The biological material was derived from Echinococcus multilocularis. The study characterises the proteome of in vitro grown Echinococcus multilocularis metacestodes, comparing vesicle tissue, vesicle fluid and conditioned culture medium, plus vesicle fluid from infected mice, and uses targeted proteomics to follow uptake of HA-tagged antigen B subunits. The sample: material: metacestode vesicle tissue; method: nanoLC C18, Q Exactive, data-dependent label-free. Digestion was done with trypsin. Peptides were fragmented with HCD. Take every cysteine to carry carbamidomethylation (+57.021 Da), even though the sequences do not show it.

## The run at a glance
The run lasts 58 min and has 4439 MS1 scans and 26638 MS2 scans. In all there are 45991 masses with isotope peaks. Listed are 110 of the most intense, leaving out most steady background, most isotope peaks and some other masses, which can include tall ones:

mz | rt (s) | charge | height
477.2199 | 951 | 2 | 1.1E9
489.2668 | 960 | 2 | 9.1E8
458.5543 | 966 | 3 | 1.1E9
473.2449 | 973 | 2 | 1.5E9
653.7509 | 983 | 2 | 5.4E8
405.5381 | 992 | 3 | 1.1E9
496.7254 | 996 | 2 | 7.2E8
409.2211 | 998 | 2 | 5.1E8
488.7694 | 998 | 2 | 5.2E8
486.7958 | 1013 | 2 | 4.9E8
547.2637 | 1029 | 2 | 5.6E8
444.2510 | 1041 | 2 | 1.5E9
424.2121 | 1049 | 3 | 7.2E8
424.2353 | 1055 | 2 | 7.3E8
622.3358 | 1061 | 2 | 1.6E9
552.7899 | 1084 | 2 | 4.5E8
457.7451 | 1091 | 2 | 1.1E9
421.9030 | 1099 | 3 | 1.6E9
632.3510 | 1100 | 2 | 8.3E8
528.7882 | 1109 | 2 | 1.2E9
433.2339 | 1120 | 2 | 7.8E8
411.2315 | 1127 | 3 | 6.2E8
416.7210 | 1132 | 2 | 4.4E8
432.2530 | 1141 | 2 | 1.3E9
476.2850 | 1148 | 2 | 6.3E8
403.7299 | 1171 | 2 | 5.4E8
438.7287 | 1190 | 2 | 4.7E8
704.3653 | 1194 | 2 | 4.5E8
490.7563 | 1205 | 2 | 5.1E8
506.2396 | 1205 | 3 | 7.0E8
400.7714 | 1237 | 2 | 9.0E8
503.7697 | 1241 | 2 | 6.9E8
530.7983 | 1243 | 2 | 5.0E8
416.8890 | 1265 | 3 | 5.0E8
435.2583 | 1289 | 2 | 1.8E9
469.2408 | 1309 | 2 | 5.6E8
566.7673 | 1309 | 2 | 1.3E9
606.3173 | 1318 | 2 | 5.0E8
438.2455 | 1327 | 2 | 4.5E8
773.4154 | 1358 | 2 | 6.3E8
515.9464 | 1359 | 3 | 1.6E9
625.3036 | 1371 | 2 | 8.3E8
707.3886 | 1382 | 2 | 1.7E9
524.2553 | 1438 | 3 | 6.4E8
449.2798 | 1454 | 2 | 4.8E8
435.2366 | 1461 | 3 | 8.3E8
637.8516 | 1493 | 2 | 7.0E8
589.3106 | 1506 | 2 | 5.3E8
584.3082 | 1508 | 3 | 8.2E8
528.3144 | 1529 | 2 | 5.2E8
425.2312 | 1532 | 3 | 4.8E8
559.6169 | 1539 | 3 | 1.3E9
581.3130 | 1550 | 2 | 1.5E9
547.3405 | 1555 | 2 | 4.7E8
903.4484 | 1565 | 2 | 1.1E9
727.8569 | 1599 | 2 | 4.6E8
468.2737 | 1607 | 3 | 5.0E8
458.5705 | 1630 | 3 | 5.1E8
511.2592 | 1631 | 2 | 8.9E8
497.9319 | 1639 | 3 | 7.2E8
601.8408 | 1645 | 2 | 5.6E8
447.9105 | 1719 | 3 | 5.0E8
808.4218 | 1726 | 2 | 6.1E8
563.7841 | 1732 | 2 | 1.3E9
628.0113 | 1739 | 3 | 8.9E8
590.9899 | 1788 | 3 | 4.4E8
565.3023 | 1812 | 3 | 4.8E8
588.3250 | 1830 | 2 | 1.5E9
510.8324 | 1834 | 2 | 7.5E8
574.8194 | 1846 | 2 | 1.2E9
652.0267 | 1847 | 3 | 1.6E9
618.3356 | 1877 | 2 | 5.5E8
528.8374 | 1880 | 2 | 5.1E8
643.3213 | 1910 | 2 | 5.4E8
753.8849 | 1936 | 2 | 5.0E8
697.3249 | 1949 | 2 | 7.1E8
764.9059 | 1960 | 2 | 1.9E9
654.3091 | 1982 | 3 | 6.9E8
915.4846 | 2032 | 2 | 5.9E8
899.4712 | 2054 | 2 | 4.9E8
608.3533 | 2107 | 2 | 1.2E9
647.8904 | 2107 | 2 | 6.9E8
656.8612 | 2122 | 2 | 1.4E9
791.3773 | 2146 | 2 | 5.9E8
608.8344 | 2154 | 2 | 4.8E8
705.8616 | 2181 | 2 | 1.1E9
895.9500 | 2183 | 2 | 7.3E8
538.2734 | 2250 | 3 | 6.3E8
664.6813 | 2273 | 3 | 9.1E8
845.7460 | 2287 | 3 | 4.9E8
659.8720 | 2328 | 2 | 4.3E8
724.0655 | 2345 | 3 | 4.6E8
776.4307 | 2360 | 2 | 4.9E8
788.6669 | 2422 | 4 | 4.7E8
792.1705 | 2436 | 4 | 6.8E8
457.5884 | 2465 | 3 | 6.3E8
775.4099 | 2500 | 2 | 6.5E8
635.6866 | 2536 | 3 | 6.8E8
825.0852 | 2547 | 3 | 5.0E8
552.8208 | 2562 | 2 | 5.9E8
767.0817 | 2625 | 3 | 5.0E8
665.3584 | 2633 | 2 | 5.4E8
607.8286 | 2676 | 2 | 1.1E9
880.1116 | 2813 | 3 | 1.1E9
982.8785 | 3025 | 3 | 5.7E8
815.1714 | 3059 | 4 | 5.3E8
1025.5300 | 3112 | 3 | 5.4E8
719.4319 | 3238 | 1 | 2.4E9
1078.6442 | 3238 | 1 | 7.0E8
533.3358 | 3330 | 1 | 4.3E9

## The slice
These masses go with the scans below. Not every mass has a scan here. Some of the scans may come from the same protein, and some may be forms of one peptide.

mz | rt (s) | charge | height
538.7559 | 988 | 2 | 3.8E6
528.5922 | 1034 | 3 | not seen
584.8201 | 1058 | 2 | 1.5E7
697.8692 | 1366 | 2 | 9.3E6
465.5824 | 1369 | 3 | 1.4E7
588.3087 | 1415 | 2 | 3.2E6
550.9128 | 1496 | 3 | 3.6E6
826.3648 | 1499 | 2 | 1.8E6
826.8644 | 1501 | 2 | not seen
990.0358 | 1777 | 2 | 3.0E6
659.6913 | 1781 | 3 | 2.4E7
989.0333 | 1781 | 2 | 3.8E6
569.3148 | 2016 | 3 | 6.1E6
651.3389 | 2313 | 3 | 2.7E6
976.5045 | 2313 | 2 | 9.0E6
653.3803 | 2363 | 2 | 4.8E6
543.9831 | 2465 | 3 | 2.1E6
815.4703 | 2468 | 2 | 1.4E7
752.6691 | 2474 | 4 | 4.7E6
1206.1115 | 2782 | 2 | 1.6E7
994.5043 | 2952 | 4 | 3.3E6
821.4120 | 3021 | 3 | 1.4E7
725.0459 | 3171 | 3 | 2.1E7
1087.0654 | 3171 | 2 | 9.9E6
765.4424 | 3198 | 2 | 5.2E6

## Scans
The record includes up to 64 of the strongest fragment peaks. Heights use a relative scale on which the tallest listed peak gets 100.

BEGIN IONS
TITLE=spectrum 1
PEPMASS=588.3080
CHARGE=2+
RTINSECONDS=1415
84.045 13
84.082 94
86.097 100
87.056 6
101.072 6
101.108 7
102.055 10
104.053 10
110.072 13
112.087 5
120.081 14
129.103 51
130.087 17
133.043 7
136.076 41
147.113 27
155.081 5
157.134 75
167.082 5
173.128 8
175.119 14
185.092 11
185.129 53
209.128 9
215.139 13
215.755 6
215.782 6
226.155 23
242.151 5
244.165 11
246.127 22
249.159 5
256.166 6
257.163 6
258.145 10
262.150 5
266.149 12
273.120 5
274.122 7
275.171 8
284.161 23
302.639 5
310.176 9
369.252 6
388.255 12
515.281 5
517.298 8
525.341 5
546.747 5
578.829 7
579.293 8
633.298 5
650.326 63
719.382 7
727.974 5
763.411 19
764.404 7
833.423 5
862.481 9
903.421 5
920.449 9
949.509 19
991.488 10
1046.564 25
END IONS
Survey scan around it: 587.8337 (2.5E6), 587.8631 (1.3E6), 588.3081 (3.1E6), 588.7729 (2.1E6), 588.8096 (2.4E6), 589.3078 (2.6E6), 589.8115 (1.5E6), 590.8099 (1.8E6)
Peptide: ALASNMAELQK (99%)
Peak identities: imm E-H2O (84.045), imm K-NH3 (84.082), imm L/I (86.097), imm N (87.056), imm Q (101.072), imm K (101.108), imm E (102.055), imm M (104.053), y1-H2O+ (129.103), y1-NH3+ (130.087), y1+ (147.113), a2+ (157.134), b2+ (185.129), b3+ (256.166), y2-H2O+ (257.163), y2-NH3+ (258.145), int(ASN) (273.120), y2+ (275.171), y3+ (388.255), y4+ (517.298), y6+ (719.382), y7+ (833.423), y8-NH3+ (903.421), y8+ (920.449), y9+ (991.488)
Likely co-fragmented peptide: KPSVLPGFSSR (2+, m/z 587.83): y1+ (175.119), b2+ (226.155), y2+ (262.150), b5+ (525.341), y6+ (650.326), y7+ (763.411), y8+ (862.481), y9+ (949.509), y10+ (1046.564)

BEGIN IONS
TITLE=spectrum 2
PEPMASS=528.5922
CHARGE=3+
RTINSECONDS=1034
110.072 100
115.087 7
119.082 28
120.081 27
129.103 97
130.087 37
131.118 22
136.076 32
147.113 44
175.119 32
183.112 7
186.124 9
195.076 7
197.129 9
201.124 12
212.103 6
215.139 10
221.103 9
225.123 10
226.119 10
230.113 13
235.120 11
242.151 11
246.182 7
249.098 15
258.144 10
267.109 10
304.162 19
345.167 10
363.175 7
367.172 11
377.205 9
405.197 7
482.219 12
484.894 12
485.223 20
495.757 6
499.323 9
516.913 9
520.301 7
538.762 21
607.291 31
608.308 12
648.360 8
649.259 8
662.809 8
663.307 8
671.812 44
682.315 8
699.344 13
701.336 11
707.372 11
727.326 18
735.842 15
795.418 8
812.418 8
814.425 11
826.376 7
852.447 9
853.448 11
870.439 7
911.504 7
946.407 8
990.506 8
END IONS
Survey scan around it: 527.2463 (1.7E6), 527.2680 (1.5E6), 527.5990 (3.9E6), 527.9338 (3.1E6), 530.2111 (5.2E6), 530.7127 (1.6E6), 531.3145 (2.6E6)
Peptide: LQEHLNMEREER (99%)
Peak identities: imm H (110.072), y1+ (175.119), b2-NH3+ (225.123), b2+ (242.151), y2+ (304.162), y9+++ (405.197), y7++ (482.219), y8++ (538.762), y9++ (607.291), y10-H2O++ (662.809), y10-H2O++ iso1 (663.307), y10++ (671.812), y11-NH3++ (727.326), y11++ (735.842), y7-NH3+ (946.407)
Likely co-fragmented peptide: TQHPQHGFASLTEK (3+, m/z 527.60): y1+ (147.113), b2+ (230.113), b3+ (367.172), y3+ (377.205), y6+ (648.360), y8+ (852.447)

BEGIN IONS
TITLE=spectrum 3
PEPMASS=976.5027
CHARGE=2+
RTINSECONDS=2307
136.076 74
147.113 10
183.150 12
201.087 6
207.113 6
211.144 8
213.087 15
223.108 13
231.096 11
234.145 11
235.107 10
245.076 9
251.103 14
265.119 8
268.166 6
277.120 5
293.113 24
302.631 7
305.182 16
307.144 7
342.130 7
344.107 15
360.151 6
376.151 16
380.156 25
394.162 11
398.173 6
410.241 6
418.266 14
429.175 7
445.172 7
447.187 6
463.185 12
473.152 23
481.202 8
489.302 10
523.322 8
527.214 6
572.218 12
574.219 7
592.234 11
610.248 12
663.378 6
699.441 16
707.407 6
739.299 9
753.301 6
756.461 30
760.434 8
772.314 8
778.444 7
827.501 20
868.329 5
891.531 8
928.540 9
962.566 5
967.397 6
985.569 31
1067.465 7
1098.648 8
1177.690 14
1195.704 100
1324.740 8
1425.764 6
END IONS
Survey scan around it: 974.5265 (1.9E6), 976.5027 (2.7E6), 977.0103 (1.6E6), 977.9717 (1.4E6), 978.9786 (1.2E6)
Peptide: FSYETEPLGTAGPLALASK (99%)
Peak identities: imm Y (136.076), y1+ (147.113), int(PL-CO) (183.150), a2+ (207.113), int(PL) (211.144), int(ET-H2O) (213.087), int(SY-CO) (223.108), int(ET) (231.096), y2+ (234.145), b2+ (235.107), int(SY) (251.103), int(YE-CO) (265.119), int(PLG) (268.166), int(YE) (293.113), y3+ (305.182), int(YET-H2O) (376.151), b3-H2O+ (380.156), int(YET) (394.162), b3+ (398.173), y4+ (418.266), y5+ (489.302), b4+ (527.214), b5-H2O+ (610.248), y7+ (699.441), b6-H2O+ (739.299), y8+ (756.461), y9+ (827.501), y10+ (928.540), y11+ (985.569), y12+ (1098.648), y13-H2O+ (1177.690), y13+ (1195.704), y14+ (1324.740)

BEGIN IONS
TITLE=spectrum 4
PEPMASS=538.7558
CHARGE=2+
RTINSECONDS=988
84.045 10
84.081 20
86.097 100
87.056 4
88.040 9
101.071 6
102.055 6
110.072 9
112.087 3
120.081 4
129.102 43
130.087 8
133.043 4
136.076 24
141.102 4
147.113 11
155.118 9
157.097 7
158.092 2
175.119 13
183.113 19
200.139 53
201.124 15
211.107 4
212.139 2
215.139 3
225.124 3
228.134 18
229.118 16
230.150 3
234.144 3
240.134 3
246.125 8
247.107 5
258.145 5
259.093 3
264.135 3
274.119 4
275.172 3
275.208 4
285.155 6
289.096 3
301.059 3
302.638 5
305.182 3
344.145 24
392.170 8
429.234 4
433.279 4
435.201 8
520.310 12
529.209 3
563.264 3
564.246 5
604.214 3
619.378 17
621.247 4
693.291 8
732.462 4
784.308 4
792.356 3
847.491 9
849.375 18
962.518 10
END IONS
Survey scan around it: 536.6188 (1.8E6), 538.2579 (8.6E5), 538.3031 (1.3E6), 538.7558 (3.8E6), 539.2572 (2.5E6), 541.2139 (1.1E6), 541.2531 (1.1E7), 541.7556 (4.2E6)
Peptide: NLGVEECQK (99%)
Peak identities: imm E-H2O (84.045), imm K-NH3 (84.081), imm L/I (86.097), a1+ (87.056), imm Q (101.071), imm E (102.055), y1-H2O+ (129.102), y1-NH3+ (130.087), imm C(cam) (133.043), y1+ (147.113), a2+ (200.139), b2-NH3+ (211.107), b2+ (228.134), y2-NH3+ (258.145), y2+ (275.172), b3+ (285.155), y3+ (435.201), y4+ (564.246), y5+ (693.291), y6+ (792.356), y7+ (849.375)
Likely co-fragmented peptide: IDDIVSGTKK (2+, m/z 538.30): b2+ (229.118), y2+ (275.208), b3+ (344.145), y4+ (433.279), y5+ (520.310), y6+ (619.378), y7+ (732.462), y8+ (847.491), y9+ (962.518)

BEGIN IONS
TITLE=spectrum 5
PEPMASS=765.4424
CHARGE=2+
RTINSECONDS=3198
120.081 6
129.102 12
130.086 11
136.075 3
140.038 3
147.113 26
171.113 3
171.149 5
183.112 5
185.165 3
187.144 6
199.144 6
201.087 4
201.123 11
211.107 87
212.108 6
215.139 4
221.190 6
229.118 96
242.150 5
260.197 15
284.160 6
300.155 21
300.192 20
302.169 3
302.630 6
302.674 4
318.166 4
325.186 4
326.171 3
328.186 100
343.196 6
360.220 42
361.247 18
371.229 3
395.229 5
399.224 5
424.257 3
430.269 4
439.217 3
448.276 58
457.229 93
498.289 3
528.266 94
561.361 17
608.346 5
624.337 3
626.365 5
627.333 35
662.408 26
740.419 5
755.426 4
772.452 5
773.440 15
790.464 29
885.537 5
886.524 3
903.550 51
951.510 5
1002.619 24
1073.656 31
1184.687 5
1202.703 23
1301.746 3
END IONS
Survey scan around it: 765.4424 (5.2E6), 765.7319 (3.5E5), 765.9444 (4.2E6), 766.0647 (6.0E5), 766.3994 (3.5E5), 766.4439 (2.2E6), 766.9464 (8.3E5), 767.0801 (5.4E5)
Peptide: (+42.01)-SVVEAVLQTLSTLK (99%)
Peak identities: y1-H2O+ (129.102), y1-NH3+ (130.086), y1+ (147.113), int(AV) (171.113), int(VV-CO) (171.149), int(TL-CO) (187.144), int(VV) (199.144), int(EA) (201.087), a2+ (201.123), b2-H2O+ (211.107), int(TL) (215.139), b2+ (229.118), int(LQ) (242.150), y2+ (260.197), int(TLS-H2O) (284.160), int(VEA) (300.155), a3+ (300.192), int(TLS) (302.169), int(LQT-H2O) (325.186), b3+ (328.186), int(LQT) (343.196), y3+ (361.247), int(VVEA) (399.224), y4-H2O+ (430.269), b4-H2O+ (439.217), y4+ (448.276), b4+ (457.229), b5+ (528.266), y5+ (561.361), b6+ (627.333), y6+ (662.408), b7+ (740.419), y7-H2O+ (772.452), y7-NH3+ (773.440), y7+ (790.464), y8-H2O+ (885.537), y8-NH3+ (886.524), y8+ (903.550), b9-H2O+ (951.510), y9+ (1002.619), y10+ (1073.656), y11-H2O+ (1184.687), y11+ (1202.703)

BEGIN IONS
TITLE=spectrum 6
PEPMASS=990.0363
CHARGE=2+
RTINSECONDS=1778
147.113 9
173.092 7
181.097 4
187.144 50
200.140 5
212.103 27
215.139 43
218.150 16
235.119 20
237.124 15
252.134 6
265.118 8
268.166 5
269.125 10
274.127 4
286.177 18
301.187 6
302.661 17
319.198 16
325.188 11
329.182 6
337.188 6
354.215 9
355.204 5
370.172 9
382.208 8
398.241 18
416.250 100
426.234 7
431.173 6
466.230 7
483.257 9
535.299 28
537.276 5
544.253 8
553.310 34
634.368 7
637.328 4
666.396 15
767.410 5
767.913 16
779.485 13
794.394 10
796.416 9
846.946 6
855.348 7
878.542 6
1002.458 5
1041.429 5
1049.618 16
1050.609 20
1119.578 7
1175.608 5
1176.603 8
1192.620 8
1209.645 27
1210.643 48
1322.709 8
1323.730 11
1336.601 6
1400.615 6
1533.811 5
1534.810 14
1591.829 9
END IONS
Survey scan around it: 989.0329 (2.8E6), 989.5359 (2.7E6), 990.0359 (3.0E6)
Peptide: TLATGPN(+0.98)ICGNVIIHPTAK selected as M+1 (50%); else TLATGPNICGN(+0.98)VIIHPTAK selected as M+1 (35%); else TLATGPNICGNVIIHPTAK selected as M+2 (5%)
Peak identities (top candidate): y1+ (147.113), int(AT) (173.092), a2+ (187.144), y2-H2O+ (200.140), b2+ (215.139), y2+ (218.150), int(HP) (235.119), b3-H2O+ (268.166), b3+ (286.177), y3-H2O+ (301.187), y3+ (319.198), y4-H2O+ (398.241), y4+ (416.250), b5-H2O+ (426.234), int(CGNV) (431.173), y5-H2O+ (535.299), y5+ (553.310), y6+ (666.396), y14++ (767.913), y7+ (779.485), y15++ (796.416), y16++ (846.946), y8+ (878.542), y10+ (1049.618), y11-NH3+ (1192.620), y11+ (1209.645), y11+ iso1 (1210.643), y14+ (1534.810), y15+ (1591.829)

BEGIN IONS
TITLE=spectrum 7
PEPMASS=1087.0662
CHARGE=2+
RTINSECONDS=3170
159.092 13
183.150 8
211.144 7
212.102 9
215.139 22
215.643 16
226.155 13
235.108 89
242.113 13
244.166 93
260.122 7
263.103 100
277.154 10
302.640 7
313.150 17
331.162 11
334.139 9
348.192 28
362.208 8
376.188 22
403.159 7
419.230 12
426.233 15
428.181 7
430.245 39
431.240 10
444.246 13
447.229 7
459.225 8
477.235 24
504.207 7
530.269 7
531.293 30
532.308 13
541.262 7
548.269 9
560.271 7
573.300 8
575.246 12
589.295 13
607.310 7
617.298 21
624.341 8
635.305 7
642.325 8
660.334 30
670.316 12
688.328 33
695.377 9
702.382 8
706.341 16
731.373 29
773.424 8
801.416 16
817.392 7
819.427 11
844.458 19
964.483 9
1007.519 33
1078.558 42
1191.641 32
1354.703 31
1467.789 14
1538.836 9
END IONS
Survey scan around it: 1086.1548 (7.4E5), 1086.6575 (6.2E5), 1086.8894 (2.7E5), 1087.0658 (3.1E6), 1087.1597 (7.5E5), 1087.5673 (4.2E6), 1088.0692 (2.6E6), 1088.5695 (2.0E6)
Peptide: DFITGTALYLAYLAETWPK (99%)
Peak identities: imm W (159.092), int(IT) (215.139), y2-H2O+ (226.155), a2+ (235.108), y2+ (244.166), b2+ (263.103), int(LY) (277.154), int(TGTA) (331.162), a3+ (348.192), int(FIT) (362.208), b3+ (376.188), int(FITG) (419.230), y3+ (430.245), b4-H2O+ (459.225), b4+ (477.235), y4+ (531.293), a6+ (607.310), b6-H2O+ (617.298), b6+ (635.305), y5-H2O+ (642.325), y5+ (660.334), b7-H2O+ (688.328), b7+ (706.341), y6+ (731.373), b8-H2O+ (801.416), b8+ (819.427), y7+ (844.458), b9-H2O+ (964.483), y8+ (1007.519), y9+ (1078.558), y10+ (1191.641), y11+ (1354.703), y12+ (1467.789), y13+ (1538.836)

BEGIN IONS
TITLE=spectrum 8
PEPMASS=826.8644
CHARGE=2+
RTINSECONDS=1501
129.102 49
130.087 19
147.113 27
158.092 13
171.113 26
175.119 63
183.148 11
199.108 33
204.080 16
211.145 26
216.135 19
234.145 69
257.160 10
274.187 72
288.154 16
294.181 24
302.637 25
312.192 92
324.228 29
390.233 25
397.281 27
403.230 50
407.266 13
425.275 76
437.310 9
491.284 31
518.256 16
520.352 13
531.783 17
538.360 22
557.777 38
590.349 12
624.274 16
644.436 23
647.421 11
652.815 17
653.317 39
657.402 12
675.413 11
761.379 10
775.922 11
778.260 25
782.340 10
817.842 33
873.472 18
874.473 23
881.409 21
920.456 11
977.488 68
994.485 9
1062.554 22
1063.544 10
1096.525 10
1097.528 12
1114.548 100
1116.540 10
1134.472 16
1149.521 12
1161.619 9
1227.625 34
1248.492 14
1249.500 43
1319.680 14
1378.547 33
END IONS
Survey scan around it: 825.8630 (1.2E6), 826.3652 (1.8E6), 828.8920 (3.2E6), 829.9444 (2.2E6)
Peptide: CADRCDLLEDEVR selected as M+2 (99%)
Peak identities: y1-NH3+ (158.092), y1+ (175.119), a2+ (204.080), y2-NH3+ (257.160), y2+ (274.187), y3+ (403.230), y4+ (518.256), y10++ (652.815), y10++ iso1 (653.317), b6+ (778.260), y7+ (873.472), y7+ iso1 (874.473), b10+ (1248.492), b10+ iso1 (1249.500)

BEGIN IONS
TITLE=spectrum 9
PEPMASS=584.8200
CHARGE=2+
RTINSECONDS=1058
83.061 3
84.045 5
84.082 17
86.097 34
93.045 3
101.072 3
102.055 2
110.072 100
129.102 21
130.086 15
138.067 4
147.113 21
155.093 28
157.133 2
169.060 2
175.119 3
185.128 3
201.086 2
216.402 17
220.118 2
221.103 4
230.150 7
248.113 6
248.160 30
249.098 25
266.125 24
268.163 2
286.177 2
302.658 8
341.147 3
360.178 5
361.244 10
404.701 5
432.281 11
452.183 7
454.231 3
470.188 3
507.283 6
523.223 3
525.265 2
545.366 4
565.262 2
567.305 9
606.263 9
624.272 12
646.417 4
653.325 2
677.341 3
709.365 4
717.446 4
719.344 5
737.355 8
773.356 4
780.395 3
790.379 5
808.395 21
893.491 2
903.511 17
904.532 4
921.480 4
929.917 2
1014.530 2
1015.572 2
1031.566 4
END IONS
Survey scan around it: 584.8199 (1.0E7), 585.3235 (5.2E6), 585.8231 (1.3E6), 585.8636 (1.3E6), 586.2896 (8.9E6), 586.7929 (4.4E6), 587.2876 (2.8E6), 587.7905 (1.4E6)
Peptide: HQGEATIALTK (99%)
Peak identities: imm E-H2O (84.045), imm K-NH3 (84.082), imm L/I (86.097), imm Q (101.072), imm E (102.055), imm H (110.072), y1-H2O+ (129.102), y1-NH3+ (130.086), y1+ (147.113), int(IA-CO) (157.133), int(IA) (185.128), int(EA) (201.086), y2-H2O+ (230.150), b2-H2O+ (248.113), y2+ (248.160), b2-NH3+ (249.098), b2+ (266.125), int(ATI-H2O) (268.163), int(ATI) (286.177), b7-H2O++ (360.178), y3+ (361.244), b8++ (404.701), y4+ (432.281), b4+ (452.183), y10-H2O++ (507.283), b5+ (523.223), y5+ (545.366), b6-H2O+ (606.263), b6+ (624.272), y6+ (646.417), a7+ (709.365), y7+ (717.446), b7-H2O+ (719.344), b7+ (737.355), a8+ (780.395), b8-H2O+ (790.379), b8+ (808.395), y9+ (903.511), b9+ (921.480), y10+ (1031.566)

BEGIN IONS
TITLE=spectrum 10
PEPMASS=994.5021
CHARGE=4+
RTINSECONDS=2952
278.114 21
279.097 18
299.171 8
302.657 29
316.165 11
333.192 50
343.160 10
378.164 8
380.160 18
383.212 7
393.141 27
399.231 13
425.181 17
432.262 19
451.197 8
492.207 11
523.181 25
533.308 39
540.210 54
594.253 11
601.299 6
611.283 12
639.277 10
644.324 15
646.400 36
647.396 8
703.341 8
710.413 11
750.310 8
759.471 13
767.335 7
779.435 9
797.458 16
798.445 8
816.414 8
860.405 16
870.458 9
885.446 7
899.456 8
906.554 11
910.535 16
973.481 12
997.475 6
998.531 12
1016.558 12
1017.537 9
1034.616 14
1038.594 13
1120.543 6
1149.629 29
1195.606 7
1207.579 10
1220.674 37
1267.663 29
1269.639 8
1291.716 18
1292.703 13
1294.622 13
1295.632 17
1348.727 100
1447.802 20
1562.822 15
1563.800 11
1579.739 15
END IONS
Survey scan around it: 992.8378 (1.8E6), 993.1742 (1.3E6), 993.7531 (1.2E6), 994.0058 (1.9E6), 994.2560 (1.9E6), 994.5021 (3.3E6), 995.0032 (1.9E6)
Peptide: unknown

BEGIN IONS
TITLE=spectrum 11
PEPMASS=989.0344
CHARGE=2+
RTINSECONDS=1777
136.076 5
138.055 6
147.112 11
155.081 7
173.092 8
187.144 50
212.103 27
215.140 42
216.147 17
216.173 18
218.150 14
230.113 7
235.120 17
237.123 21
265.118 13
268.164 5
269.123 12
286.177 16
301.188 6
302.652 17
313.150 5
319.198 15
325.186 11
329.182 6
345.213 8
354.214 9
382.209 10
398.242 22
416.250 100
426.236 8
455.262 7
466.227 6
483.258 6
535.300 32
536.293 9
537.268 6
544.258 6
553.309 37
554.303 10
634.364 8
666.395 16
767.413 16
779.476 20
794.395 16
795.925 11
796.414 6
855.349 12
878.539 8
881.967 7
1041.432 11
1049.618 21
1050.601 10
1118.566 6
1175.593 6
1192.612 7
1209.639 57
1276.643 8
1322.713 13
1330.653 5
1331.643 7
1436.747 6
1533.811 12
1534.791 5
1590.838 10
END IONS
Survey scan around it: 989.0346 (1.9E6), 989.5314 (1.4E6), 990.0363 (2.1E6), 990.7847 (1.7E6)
Peptide: TLATGPNICGNVIIHPTAK (99%)
Peak identities: y1+ (147.112), int(GP) (155.081), int(AT) (173.092), a2+ (187.144), int(PN) (212.103), b2+ (215.140), y2+ (218.150), int(ATG) (230.113), int(HP) (235.120), b3-H2O+ (268.164), int(GPN) (269.123), b3+ (286.177), y3-H2O+ (301.188), y3+ (319.198), int(PNI) (325.186), int(GPNI) (382.209), y4-H2O+ (398.242), y4+ (416.250), b5-H2O+ (426.236), y5-H2O+ (535.300), y5+ (553.309), y6+ (666.395), y14++ (767.413), y7+ (779.476), y15++ (795.925), y8+ (878.539), y17++ (881.967), y10+ (1049.618), y11-NH3+ (1192.612), y11+ (1209.639), y12+ (1322.713), y14+ (1533.811), y15+ (1590.838)

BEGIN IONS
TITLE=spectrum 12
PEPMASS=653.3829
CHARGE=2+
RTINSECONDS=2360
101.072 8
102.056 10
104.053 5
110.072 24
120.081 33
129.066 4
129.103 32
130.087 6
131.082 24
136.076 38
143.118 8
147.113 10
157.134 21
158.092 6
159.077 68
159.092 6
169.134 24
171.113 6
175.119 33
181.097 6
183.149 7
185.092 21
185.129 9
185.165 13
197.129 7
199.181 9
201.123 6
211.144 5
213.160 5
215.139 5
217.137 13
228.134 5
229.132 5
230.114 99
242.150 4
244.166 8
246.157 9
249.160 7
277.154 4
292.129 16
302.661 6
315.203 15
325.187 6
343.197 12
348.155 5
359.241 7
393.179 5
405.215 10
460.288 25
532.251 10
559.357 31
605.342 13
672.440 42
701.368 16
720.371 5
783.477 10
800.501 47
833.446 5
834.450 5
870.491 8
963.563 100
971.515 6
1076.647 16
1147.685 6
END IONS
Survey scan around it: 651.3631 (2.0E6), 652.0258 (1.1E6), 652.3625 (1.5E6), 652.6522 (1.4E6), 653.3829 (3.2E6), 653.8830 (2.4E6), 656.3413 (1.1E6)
Peptide: SAAIYQLVTLAR (99%)
Peak identities: imm Q (101.072), a2+ (131.082), imm Y (136.076), int(AI-CO) (157.134), y1-NH3+ (158.092), b2+ (159.077), y1+ (175.119), int(AI) (185.129), int(LV-CO) (185.165), int(TL-H2O) (197.129), int(VT) (201.123), int(LV) (213.160), int(TL) (215.139), y2-NH3+ (229.132), b3+ (230.114), int(QL) (242.150), y2+ (246.157), int(IY-CO) (249.160), int(IY) (277.154), int(YQ) (292.129), a4+ (315.203), b4-H2O+ (325.187), b4+ (343.197), y3+ (359.241), int(IYQ) (405.215), y4+ (460.288), y5+ (559.357), y6+ (672.440), y7-NH3+ (783.477), y7+ (800.501), y8+ (963.563), y9+ (1076.647), y10+ (1147.685)

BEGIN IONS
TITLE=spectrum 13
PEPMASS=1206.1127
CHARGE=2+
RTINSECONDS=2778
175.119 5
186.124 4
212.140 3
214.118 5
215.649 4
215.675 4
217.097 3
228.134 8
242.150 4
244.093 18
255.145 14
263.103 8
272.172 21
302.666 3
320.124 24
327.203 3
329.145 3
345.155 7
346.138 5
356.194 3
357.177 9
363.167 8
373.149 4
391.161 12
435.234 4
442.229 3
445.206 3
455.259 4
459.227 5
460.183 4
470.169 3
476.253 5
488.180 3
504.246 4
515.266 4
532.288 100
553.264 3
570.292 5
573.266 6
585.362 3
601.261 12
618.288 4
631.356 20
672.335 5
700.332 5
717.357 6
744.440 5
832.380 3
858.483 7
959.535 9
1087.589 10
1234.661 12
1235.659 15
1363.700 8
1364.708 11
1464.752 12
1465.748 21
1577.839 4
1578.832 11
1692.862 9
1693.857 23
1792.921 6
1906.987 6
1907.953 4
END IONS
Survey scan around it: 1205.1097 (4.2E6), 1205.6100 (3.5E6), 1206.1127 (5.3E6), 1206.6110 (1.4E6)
Peptide: no confident match

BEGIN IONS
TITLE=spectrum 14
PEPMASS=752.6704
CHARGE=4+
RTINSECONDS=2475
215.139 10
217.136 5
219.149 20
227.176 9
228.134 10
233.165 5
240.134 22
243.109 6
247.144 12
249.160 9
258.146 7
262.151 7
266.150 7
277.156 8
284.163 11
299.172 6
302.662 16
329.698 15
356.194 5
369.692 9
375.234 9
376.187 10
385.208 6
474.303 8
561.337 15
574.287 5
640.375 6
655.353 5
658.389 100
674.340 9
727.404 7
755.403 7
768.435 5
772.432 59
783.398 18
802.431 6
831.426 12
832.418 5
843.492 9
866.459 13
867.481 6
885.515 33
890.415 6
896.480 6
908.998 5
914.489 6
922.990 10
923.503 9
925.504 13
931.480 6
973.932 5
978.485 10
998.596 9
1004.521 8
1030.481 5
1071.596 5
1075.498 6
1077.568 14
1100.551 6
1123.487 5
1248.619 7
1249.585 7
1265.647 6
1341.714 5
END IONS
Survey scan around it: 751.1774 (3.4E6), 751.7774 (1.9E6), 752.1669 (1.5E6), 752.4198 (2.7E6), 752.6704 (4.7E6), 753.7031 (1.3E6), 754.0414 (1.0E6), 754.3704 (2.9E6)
Peptide: FVEKPTEFVGNKINAGIYLLNPSVISR selected as M+2 (99%)
Peak identities: a2+ (219.149), int(LL) (227.176), int(IN) (228.134), int(EK-H2O) (240.134), int(NAG) (243.109), b2+ (247.144), int(IY-CO) (249.160), int(EK) (258.146), y2+ (262.151), int(PSV-H2O) (266.150), int(IY) (277.156), int(PSV) (284.163), int(INA) (299.172), y6++ (329.698), int(INAG) (356.194), y3+ (375.234), b3+ (376.187), y4+ (474.303), y5+ (561.337), int(PTEFV) (574.287), y6-H2O+ (640.375), y6+ (658.389), y7-NH3+ (755.403), y7+ (772.432), b14++ (802.431), b7+ (831.426), b16++ (866.459), y8+ (885.515), b17-NH3++ (914.489), b17++ (922.990), b8+ (978.485), y9+ (998.596), b18++ (1004.521), b9+ (1077.568), b11+ (1248.619)

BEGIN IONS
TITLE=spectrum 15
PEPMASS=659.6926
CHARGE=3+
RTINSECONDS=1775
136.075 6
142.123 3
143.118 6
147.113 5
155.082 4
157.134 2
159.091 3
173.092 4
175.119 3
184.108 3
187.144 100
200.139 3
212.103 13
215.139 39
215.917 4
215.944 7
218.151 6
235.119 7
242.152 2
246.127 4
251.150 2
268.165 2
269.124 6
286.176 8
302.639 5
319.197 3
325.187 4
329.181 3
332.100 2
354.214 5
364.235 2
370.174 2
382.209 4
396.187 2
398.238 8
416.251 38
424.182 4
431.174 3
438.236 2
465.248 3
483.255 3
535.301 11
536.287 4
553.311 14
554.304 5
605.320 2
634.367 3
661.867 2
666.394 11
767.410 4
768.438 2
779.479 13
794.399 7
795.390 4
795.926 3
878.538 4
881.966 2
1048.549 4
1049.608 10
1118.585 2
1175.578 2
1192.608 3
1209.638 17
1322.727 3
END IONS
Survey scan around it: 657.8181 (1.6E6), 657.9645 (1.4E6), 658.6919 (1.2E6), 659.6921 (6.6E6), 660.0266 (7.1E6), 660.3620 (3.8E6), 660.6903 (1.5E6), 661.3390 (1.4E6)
Same neutral mass as scan 11, at another charge and at about the same time. The peaks in common include that scan's y7+, y8+, y10+, y11+, y12+, y14++, y15++ and y17++.
Peptide: TLATGPNICGNVIIHPTAK (99%)
Peak identities: y1+ (147.113), int(GP) (155.082), int(AT) (173.092), int(PN-CO) (184.108), a2+ (187.144), y2-H2O+ (200.139), int(PN) (212.103), b2+ (215.139), y2+ (218.151), int(HP) (235.119), int(IH) (251.150), b3-H2O+ (268.165), int(GPN) (269.124), b3+ (286.176), y3+ (319.197), y6-NH3++ (325.187), int(CGN) (332.100), int(IIH) (364.235), int(TGPN) (370.174), int(GPNI) (382.209), y4-H2O+ (398.238), y4+ (416.251), int(CGNV) (431.174), y5-H2O+ (535.301), y5-NH3+ (536.287), y5+ (553.311), y11++ (605.320), y12++ (661.867), y6+ (666.394), y14++ (767.410), y7+ (779.479), y15++ (795.926), y8+ (878.538), y17++ (881.966), y10+ (1049.608), y11-NH3+ (1192.608), y11+ (1209.638), y12+ (1322.727)

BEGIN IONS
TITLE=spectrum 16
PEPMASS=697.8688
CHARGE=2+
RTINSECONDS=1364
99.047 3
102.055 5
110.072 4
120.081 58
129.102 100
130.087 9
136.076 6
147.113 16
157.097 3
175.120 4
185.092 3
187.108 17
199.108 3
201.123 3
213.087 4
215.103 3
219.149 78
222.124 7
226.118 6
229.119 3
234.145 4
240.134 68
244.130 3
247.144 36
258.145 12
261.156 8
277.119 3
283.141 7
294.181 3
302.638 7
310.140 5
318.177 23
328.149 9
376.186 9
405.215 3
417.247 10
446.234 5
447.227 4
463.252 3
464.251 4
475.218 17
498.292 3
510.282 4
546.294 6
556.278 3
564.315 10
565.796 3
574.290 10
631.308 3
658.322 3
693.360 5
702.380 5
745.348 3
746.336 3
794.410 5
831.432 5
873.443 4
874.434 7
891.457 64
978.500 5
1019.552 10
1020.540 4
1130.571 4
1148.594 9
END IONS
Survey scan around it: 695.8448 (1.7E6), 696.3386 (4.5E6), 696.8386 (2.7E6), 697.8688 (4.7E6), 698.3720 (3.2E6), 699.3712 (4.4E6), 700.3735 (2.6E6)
Peptide: FVEKPTEFVGNK (99%)
Peak identities: imm E (102.055), imm F (120.081), y1-H2O+ (129.102), y1-NH3+ (130.087), y1+ (147.113), int(VG) (157.097), int(PT) (199.108), int(VE-CO) (201.123), a2+ (219.149), int(VE) (229.119), int(EK-H2O) (240.134), y2-NH3+ (244.130), b2+ (247.144), int(EK) (258.145), y2+ (261.156), int(EF) (277.119), int(PTE-H2O) (310.140), y3+ (318.177), int(PTE) (328.149), b3+ (376.186), y4+ (417.247), y8++ (446.234), int(PTEF) (475.218), y9++ (510.282), y5+ (564.315), y10-H2O++ (565.796), int(PTEFV) (574.290), int(PTEFVG) (631.308), y6+ (693.360), b6+ (702.380), y7+ (794.410), b7+ (831.432), y8-H2O+ (873.443), y8-NH3+ (874.434), y8+ (891.457), b8+ (978.500), y9+ (1019.552), y10+ (1148.594)

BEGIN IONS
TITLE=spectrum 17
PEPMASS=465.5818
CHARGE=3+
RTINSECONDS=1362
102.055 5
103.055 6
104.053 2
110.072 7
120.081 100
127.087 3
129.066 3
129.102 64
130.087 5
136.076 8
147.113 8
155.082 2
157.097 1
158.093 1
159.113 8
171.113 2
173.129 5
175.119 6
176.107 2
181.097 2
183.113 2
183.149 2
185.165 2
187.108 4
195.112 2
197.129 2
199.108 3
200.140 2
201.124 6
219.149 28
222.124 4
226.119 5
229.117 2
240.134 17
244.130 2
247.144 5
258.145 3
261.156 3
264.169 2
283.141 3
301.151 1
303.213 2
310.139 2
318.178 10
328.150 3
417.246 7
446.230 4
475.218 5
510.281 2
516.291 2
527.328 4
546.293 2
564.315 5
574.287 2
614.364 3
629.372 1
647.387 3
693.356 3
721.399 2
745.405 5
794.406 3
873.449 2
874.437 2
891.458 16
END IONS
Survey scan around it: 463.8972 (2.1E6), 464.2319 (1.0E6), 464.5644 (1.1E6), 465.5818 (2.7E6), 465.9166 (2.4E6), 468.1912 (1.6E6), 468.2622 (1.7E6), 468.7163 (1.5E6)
Same neutral mass as scan 16, in a different charge state and at about the same time. Recurring here: scan 16's y3+, y4+, y5+, y6+, y7+, y8+, y8++ and y9++.
Peptide: FVEKPTEFVGNK (99%)
Peak identities: imm E (102.055), imm F (120.081), y1-H2O+ (129.102), y1-NH3+ (130.087), y1+ (147.113), int(VG) (157.097), int(PT-CO) (171.113), int(PT-H2O) (181.097), int(PT) (199.108), int(VE-CO) (201.124), a2+ (219.149), int(VE) (229.117), int(EK-H2O) (240.134), y2-NH3+ (244.130), b2+ (247.144), int(EK) (258.145), y2+ (261.156), y3-NH3+ (301.151), int(PTE-H2O) (310.139), y3+ (318.178), int(PTE) (328.150), y4+ (417.246), y8++ (446.230), int(PTEF) (475.218), y9++ (510.281), y5+ (564.315), int(PTEFV) (574.287), y6+ (693.356), y7+ (794.406), y8-H2O+ (873.449), y8-NH3+ (874.437), y8+ (891.458)

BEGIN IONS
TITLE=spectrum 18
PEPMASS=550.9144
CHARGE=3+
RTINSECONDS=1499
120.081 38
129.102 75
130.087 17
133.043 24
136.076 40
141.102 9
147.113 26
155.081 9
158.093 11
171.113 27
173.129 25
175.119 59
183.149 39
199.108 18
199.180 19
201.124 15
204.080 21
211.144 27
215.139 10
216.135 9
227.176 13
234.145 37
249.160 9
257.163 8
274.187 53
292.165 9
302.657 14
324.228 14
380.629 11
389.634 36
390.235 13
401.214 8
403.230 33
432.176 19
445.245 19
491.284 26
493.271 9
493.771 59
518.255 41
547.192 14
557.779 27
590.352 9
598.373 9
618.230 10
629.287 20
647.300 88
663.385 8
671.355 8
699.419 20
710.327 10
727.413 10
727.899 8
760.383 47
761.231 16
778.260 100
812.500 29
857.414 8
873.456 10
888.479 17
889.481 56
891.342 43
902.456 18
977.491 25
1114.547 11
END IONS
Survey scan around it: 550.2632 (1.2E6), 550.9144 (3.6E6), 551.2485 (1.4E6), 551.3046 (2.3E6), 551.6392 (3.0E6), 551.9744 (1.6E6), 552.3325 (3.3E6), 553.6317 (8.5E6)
Peptide: CADRCDLLEDEVR (99%)
Peak identities: a1+ (133.043), y1-NH3+ (158.093), y1+ (175.119), int(LL-CO) (199.180), a2+ (204.080), int(LL) (227.176), y2-NH3+ (257.163), y2+ (274.187), b6-H2O++ (380.629), b6++ (389.634), y3+ (403.230), y4+ (518.255), int(DRCD) (547.192), y5-H2O+ (629.287), y5+ (647.300), y11++ (710.327), y6+ (760.383), b6-NH3+ (761.231), b6+ (778.260), b7+ (891.342)
Likely co-fragmented peptide: TPLLIHGSNEVTGVSK (3+, m/z 551.30): y1+ (147.113), b2+ (199.108), y2+ (234.145), y4+ (390.235), y5+ (491.284), y6+ (590.352), y10+ (977.491), y11+ (1114.547)

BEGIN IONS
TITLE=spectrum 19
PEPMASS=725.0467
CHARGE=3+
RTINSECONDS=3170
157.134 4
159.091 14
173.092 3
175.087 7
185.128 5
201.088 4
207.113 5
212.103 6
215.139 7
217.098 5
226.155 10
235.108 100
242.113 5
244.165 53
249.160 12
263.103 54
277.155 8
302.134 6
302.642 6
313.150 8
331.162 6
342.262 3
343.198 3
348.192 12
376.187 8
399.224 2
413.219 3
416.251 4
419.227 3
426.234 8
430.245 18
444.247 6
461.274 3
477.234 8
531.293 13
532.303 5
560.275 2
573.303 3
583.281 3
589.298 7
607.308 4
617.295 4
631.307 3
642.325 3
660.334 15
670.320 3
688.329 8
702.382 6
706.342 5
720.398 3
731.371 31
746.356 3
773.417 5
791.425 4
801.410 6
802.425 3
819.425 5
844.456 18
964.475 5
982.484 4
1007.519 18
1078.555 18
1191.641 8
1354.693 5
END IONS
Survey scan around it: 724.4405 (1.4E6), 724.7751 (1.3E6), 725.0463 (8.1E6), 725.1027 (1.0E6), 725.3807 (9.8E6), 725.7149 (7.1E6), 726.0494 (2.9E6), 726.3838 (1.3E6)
Same neutral mass as scan 7, at another charge and at about the same time. The peaks in common include scan 7's y4+, y5+, y6+, y7+, y8+, y9+, y10+ and y11+.
Peptide: DFITGTALYLAYLAETWPK (99%)
Peak identities: int(AL-CO) (157.134), imm W (159.091), int(TA) (173.092), int(AL) (185.128), int(AE) (201.088), y3-NH3++ (207.113), int(IT) (215.139), y2-H2O+ (226.155), a2+ (235.108), y2+ (244.165), int(LY-CO) (249.160), b2+ (263.103), int(LY) (277.155), int(AET) (302.134), int(TGTA) (331.162), int(GTAL) (343.198), a3+ (348.192), b3+ (376.187), y3-NH3+ (413.219), int(FITG) (419.227), y3+ (430.245), int(ALYL) (461.274), b4+ (477.234), y4+ (531.293), b6-H2O+ (617.295), y5-H2O+ (642.325), y5+ (660.334), b7-H2O+ (688.329), b7+ (706.342), y6+ (731.371), a8+ (791.425), b8-H2O+ (801.410), b8+ (819.425), y7+ (844.456), b9-H2O+ (964.475), b9+ (982.484), y8+ (1007.519), y9+ (1078.555), y10+ (1191.641), y11+ (1354.693)

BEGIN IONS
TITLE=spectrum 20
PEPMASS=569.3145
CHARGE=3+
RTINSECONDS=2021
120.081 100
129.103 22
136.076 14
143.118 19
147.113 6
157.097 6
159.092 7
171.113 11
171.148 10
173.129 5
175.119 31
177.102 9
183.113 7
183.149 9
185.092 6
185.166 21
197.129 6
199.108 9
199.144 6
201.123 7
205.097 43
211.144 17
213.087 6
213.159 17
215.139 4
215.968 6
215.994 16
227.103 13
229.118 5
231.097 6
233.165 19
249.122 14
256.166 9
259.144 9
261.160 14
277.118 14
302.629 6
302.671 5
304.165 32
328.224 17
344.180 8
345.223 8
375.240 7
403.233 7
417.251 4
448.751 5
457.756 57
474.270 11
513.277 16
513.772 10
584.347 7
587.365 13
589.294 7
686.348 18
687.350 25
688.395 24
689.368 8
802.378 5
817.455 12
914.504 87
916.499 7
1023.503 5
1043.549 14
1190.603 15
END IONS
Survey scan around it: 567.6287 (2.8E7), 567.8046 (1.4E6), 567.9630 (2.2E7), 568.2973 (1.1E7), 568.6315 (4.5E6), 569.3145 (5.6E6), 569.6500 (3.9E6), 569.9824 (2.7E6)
Peptide: FGVVIFEPETGQVKR (99%)
Peak identities: imm F (120.081), int(GV-CO) (129.103), int(GV) (157.097), int(VV-CO) (171.148), y1+ (175.119), a2+ (177.102), int(VI-CO) (185.166), int(EP-CO) (199.108), int(VV) (199.144), b2+ (205.097), int(ET-H2O) (213.087), int(VI) (213.159), int(EP) (227.103), int(ET) (231.097), int(IF-CO) (233.165), int(FE-CO) (249.122), int(GVV) (256.166), int(IF) (261.160), int(FE) (277.118), b3+ (304.165), a4+ (375.240), b4+ (403.233), y8-H2O++ (448.751), y8++ (457.756), y9-H2O++ (513.277), y5+ (587.365), y7+ (817.455), y8+ (914.504), y9+ (1043.549)

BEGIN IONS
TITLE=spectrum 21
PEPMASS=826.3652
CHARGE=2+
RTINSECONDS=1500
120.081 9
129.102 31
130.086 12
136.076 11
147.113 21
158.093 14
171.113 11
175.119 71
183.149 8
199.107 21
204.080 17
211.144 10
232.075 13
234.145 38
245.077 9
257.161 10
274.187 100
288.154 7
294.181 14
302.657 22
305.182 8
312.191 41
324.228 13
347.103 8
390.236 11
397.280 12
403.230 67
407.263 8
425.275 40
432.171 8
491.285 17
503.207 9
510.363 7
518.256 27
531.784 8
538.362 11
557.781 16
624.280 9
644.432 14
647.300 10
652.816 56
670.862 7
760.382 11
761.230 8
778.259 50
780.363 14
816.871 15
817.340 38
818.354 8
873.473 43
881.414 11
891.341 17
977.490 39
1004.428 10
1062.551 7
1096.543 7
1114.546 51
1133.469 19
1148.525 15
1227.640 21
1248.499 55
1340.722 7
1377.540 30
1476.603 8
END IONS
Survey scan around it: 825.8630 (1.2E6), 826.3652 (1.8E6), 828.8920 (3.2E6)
Peptide: CADRCDLLEDEVR selected as M+1 (99%)
Peak identities: y1-NH3+ (158.093), y1+ (175.119), a2+ (204.080), b2+ (232.075), int(ED) (245.077), y2-NH3+ (257.161), y2+ (274.187), b3+ (347.103), y3+ (403.230), b4+ (503.207), y4+ (518.256), y5+ (647.300), y10++ (652.816), y6+ (760.382), b6-NH3+ (761.230), b6+ (778.259), y7+ (873.473), b7+ (891.341), b8+ (1004.428), b9+ (1133.469), y9+ (1148.525), b10+ (1248.499), b11+ (1377.540), b12+ (1476.603)

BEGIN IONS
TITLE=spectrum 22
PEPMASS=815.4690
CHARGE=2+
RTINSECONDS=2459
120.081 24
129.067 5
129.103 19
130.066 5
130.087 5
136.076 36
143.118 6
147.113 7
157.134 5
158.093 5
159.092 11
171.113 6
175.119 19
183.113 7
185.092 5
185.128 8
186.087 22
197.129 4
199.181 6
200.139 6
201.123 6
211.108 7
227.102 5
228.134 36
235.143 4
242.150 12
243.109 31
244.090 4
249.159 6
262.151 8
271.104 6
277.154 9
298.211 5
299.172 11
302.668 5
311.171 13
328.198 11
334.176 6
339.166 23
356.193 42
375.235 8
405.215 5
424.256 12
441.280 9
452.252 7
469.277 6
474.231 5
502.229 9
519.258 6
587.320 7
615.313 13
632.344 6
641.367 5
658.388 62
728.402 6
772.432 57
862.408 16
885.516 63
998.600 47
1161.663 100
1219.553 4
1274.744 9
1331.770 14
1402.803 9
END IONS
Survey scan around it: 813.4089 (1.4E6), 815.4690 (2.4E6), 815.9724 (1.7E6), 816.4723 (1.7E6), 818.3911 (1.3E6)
Peptide: INAGIYLLNPSVISR (99%)
Peak identities: int(AG) (129.067), imm Y (136.076), int(GI-CO) (143.118), y1-NH3+ (158.093), int(GI) (171.113), y1+ (175.119), int(IS-H2O) (183.113), int(PS) (185.092), int(NA) (186.087), a2+ (200.139), int(IS) (201.123), b2-NH3+ (211.108), b2+ (228.134), int(AGI) (242.150), int(NAG) (243.109), int(IY-CO) (249.159), y2+ (262.151), int(IY) (277.154), b3+ (299.172), a4+ (328.198), int(GIY) (334.176), b4-NH3+ (339.166), b4+ (356.193), y3+ (375.235), int(AGIY) (405.215), a5+ (441.280), b5-NH3+ (452.252), b5+ (469.277), b6-NH3+ (615.313), b6+ (632.344), y6-NH3+ (641.367), y6+ (658.388), b7-NH3+ (728.402), y7+ (772.432), y8+ (885.516), y9+ (998.600), y10+ (1161.663), y11+ (1274.744), y12+ (1331.770), y13+ (1402.803)

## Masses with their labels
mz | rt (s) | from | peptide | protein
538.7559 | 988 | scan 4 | NLGVEECQK | Serine:threonine protein phosphatase 2A 65 kDa (A0A068YJ33)
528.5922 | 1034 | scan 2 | LQEHLNMEREER | Serine:threonine protein phosphatase 2A 65 kDa (A0A068YJ33)
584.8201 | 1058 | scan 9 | HQGEATIALTK | mannose-1-phosphate guanylyltransferase (A0A068XTX0)
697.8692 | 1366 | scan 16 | FVEKPTEFVGNK | mannose-1-phosphate guanylyltransferase (A0A068XTX0)
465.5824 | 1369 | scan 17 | FVEKPTEFVGNK | mannose-1-phosphate guanylyltransferase (A0A068XTX0)
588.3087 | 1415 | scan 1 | ALASNMAELQK | Serine:threonine protein phosphatase 2A 65 kDa (A0A068YJ33)
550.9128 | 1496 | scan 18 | CADRCDLLEDEVR | mannose-1-phosphate guanylyltransferase (A0A068XTX0)
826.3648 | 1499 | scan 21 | CADRCDLLEDEVR selected as M+1 | mannose-1-phosphate guanylyltransferase (A0A068XTX0)
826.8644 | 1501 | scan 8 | CADRCDLLEDEVR selected as M+2 | mannose-1-phosphate guanylyltransferase (A0A068XTX0)
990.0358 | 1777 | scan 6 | TLATGPN(+0.98)ICGNVIIHPTAK selected as M+1 (uncertain) | mannose-1-phosphate guanylyltransferase (A0A068XTX0)
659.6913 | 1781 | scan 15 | TLATGPNICGNVIIHPTAK | mannose-1-phosphate guanylyltransferase (A0A068XTX0)
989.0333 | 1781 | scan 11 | TLATGPNICGNVIIHPTAK | mannose-1-phosphate guanylyltransferase (A0A068XTX0)
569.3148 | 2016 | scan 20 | FGVVIFEPETGQVKR | mannose-1-phosphate guanylyltransferase (A0A068XTX0)
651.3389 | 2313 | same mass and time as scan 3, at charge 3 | FSYETEPLGTAGPLALASK | mannose-1-phosphate guanylyltransferase (A0A068XTX0)
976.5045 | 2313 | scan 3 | FSYETEPLGTAGPLALASK | mannose-1-phosphate guanylyltransferase (A0A068XTX0)
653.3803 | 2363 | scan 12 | SAAIYQLVTLAR | Serine:threonine protein phosphatase 2A 65 kDa (A0A068YJ33)
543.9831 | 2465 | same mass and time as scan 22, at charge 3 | INAGIYLLNPSVISR | mannose-1-phosphate guanylyltransferase (A0A068XTX0)
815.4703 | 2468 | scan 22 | INAGIYLLNPSVISR | mannose-1-phosphate guanylyltransferase (A0A068XTX0)
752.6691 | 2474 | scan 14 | FVEKPTEFVGNKINAGIYLLNPSVISR selected as M+2 | mannose-1-phosphate guanylyltransferase (A0A068XTX0)
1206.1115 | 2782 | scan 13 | unassigned | -
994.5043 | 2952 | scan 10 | unassigned | -
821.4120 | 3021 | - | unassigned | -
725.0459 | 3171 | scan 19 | DFITGTALYLAYLAETWPK | mannose-1-phosphate guanylyltransferase (A0A068XTX0)
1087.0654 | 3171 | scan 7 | DFITGTALYLAYLAETWPK | mannose-1-phosphate guanylyltransferase (A0A068XTX0)
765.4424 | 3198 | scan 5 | (+42.01)-SVVEAVLQTLSTLK | Serine:threonine protein phosphatase 2A 65 kDa (A0A068YJ33)

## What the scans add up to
- Scans 1, 2, 4, 5 and 12: 5 peptides of Serine:threonine protein phosphatase 2A 65 kDa (EmuJ_001104400, A0A068YJ33). These scans cover residues 2-15, 54-62, 206-217, 287-297 and 352-363 of its 806 residues.
- Scans 3, 6, 7, 8, 9, 11, 14, 15, 16, 17, 18, 19, 20, 21 and 22: 9 peptides of mannose-1-phosphate guanylyltransferase (EmuJ_001172900, A0A068XTX0). These scans cover residues 56-68, 80-98, 130-140, 147-188 and 227-264 of its 363 residues.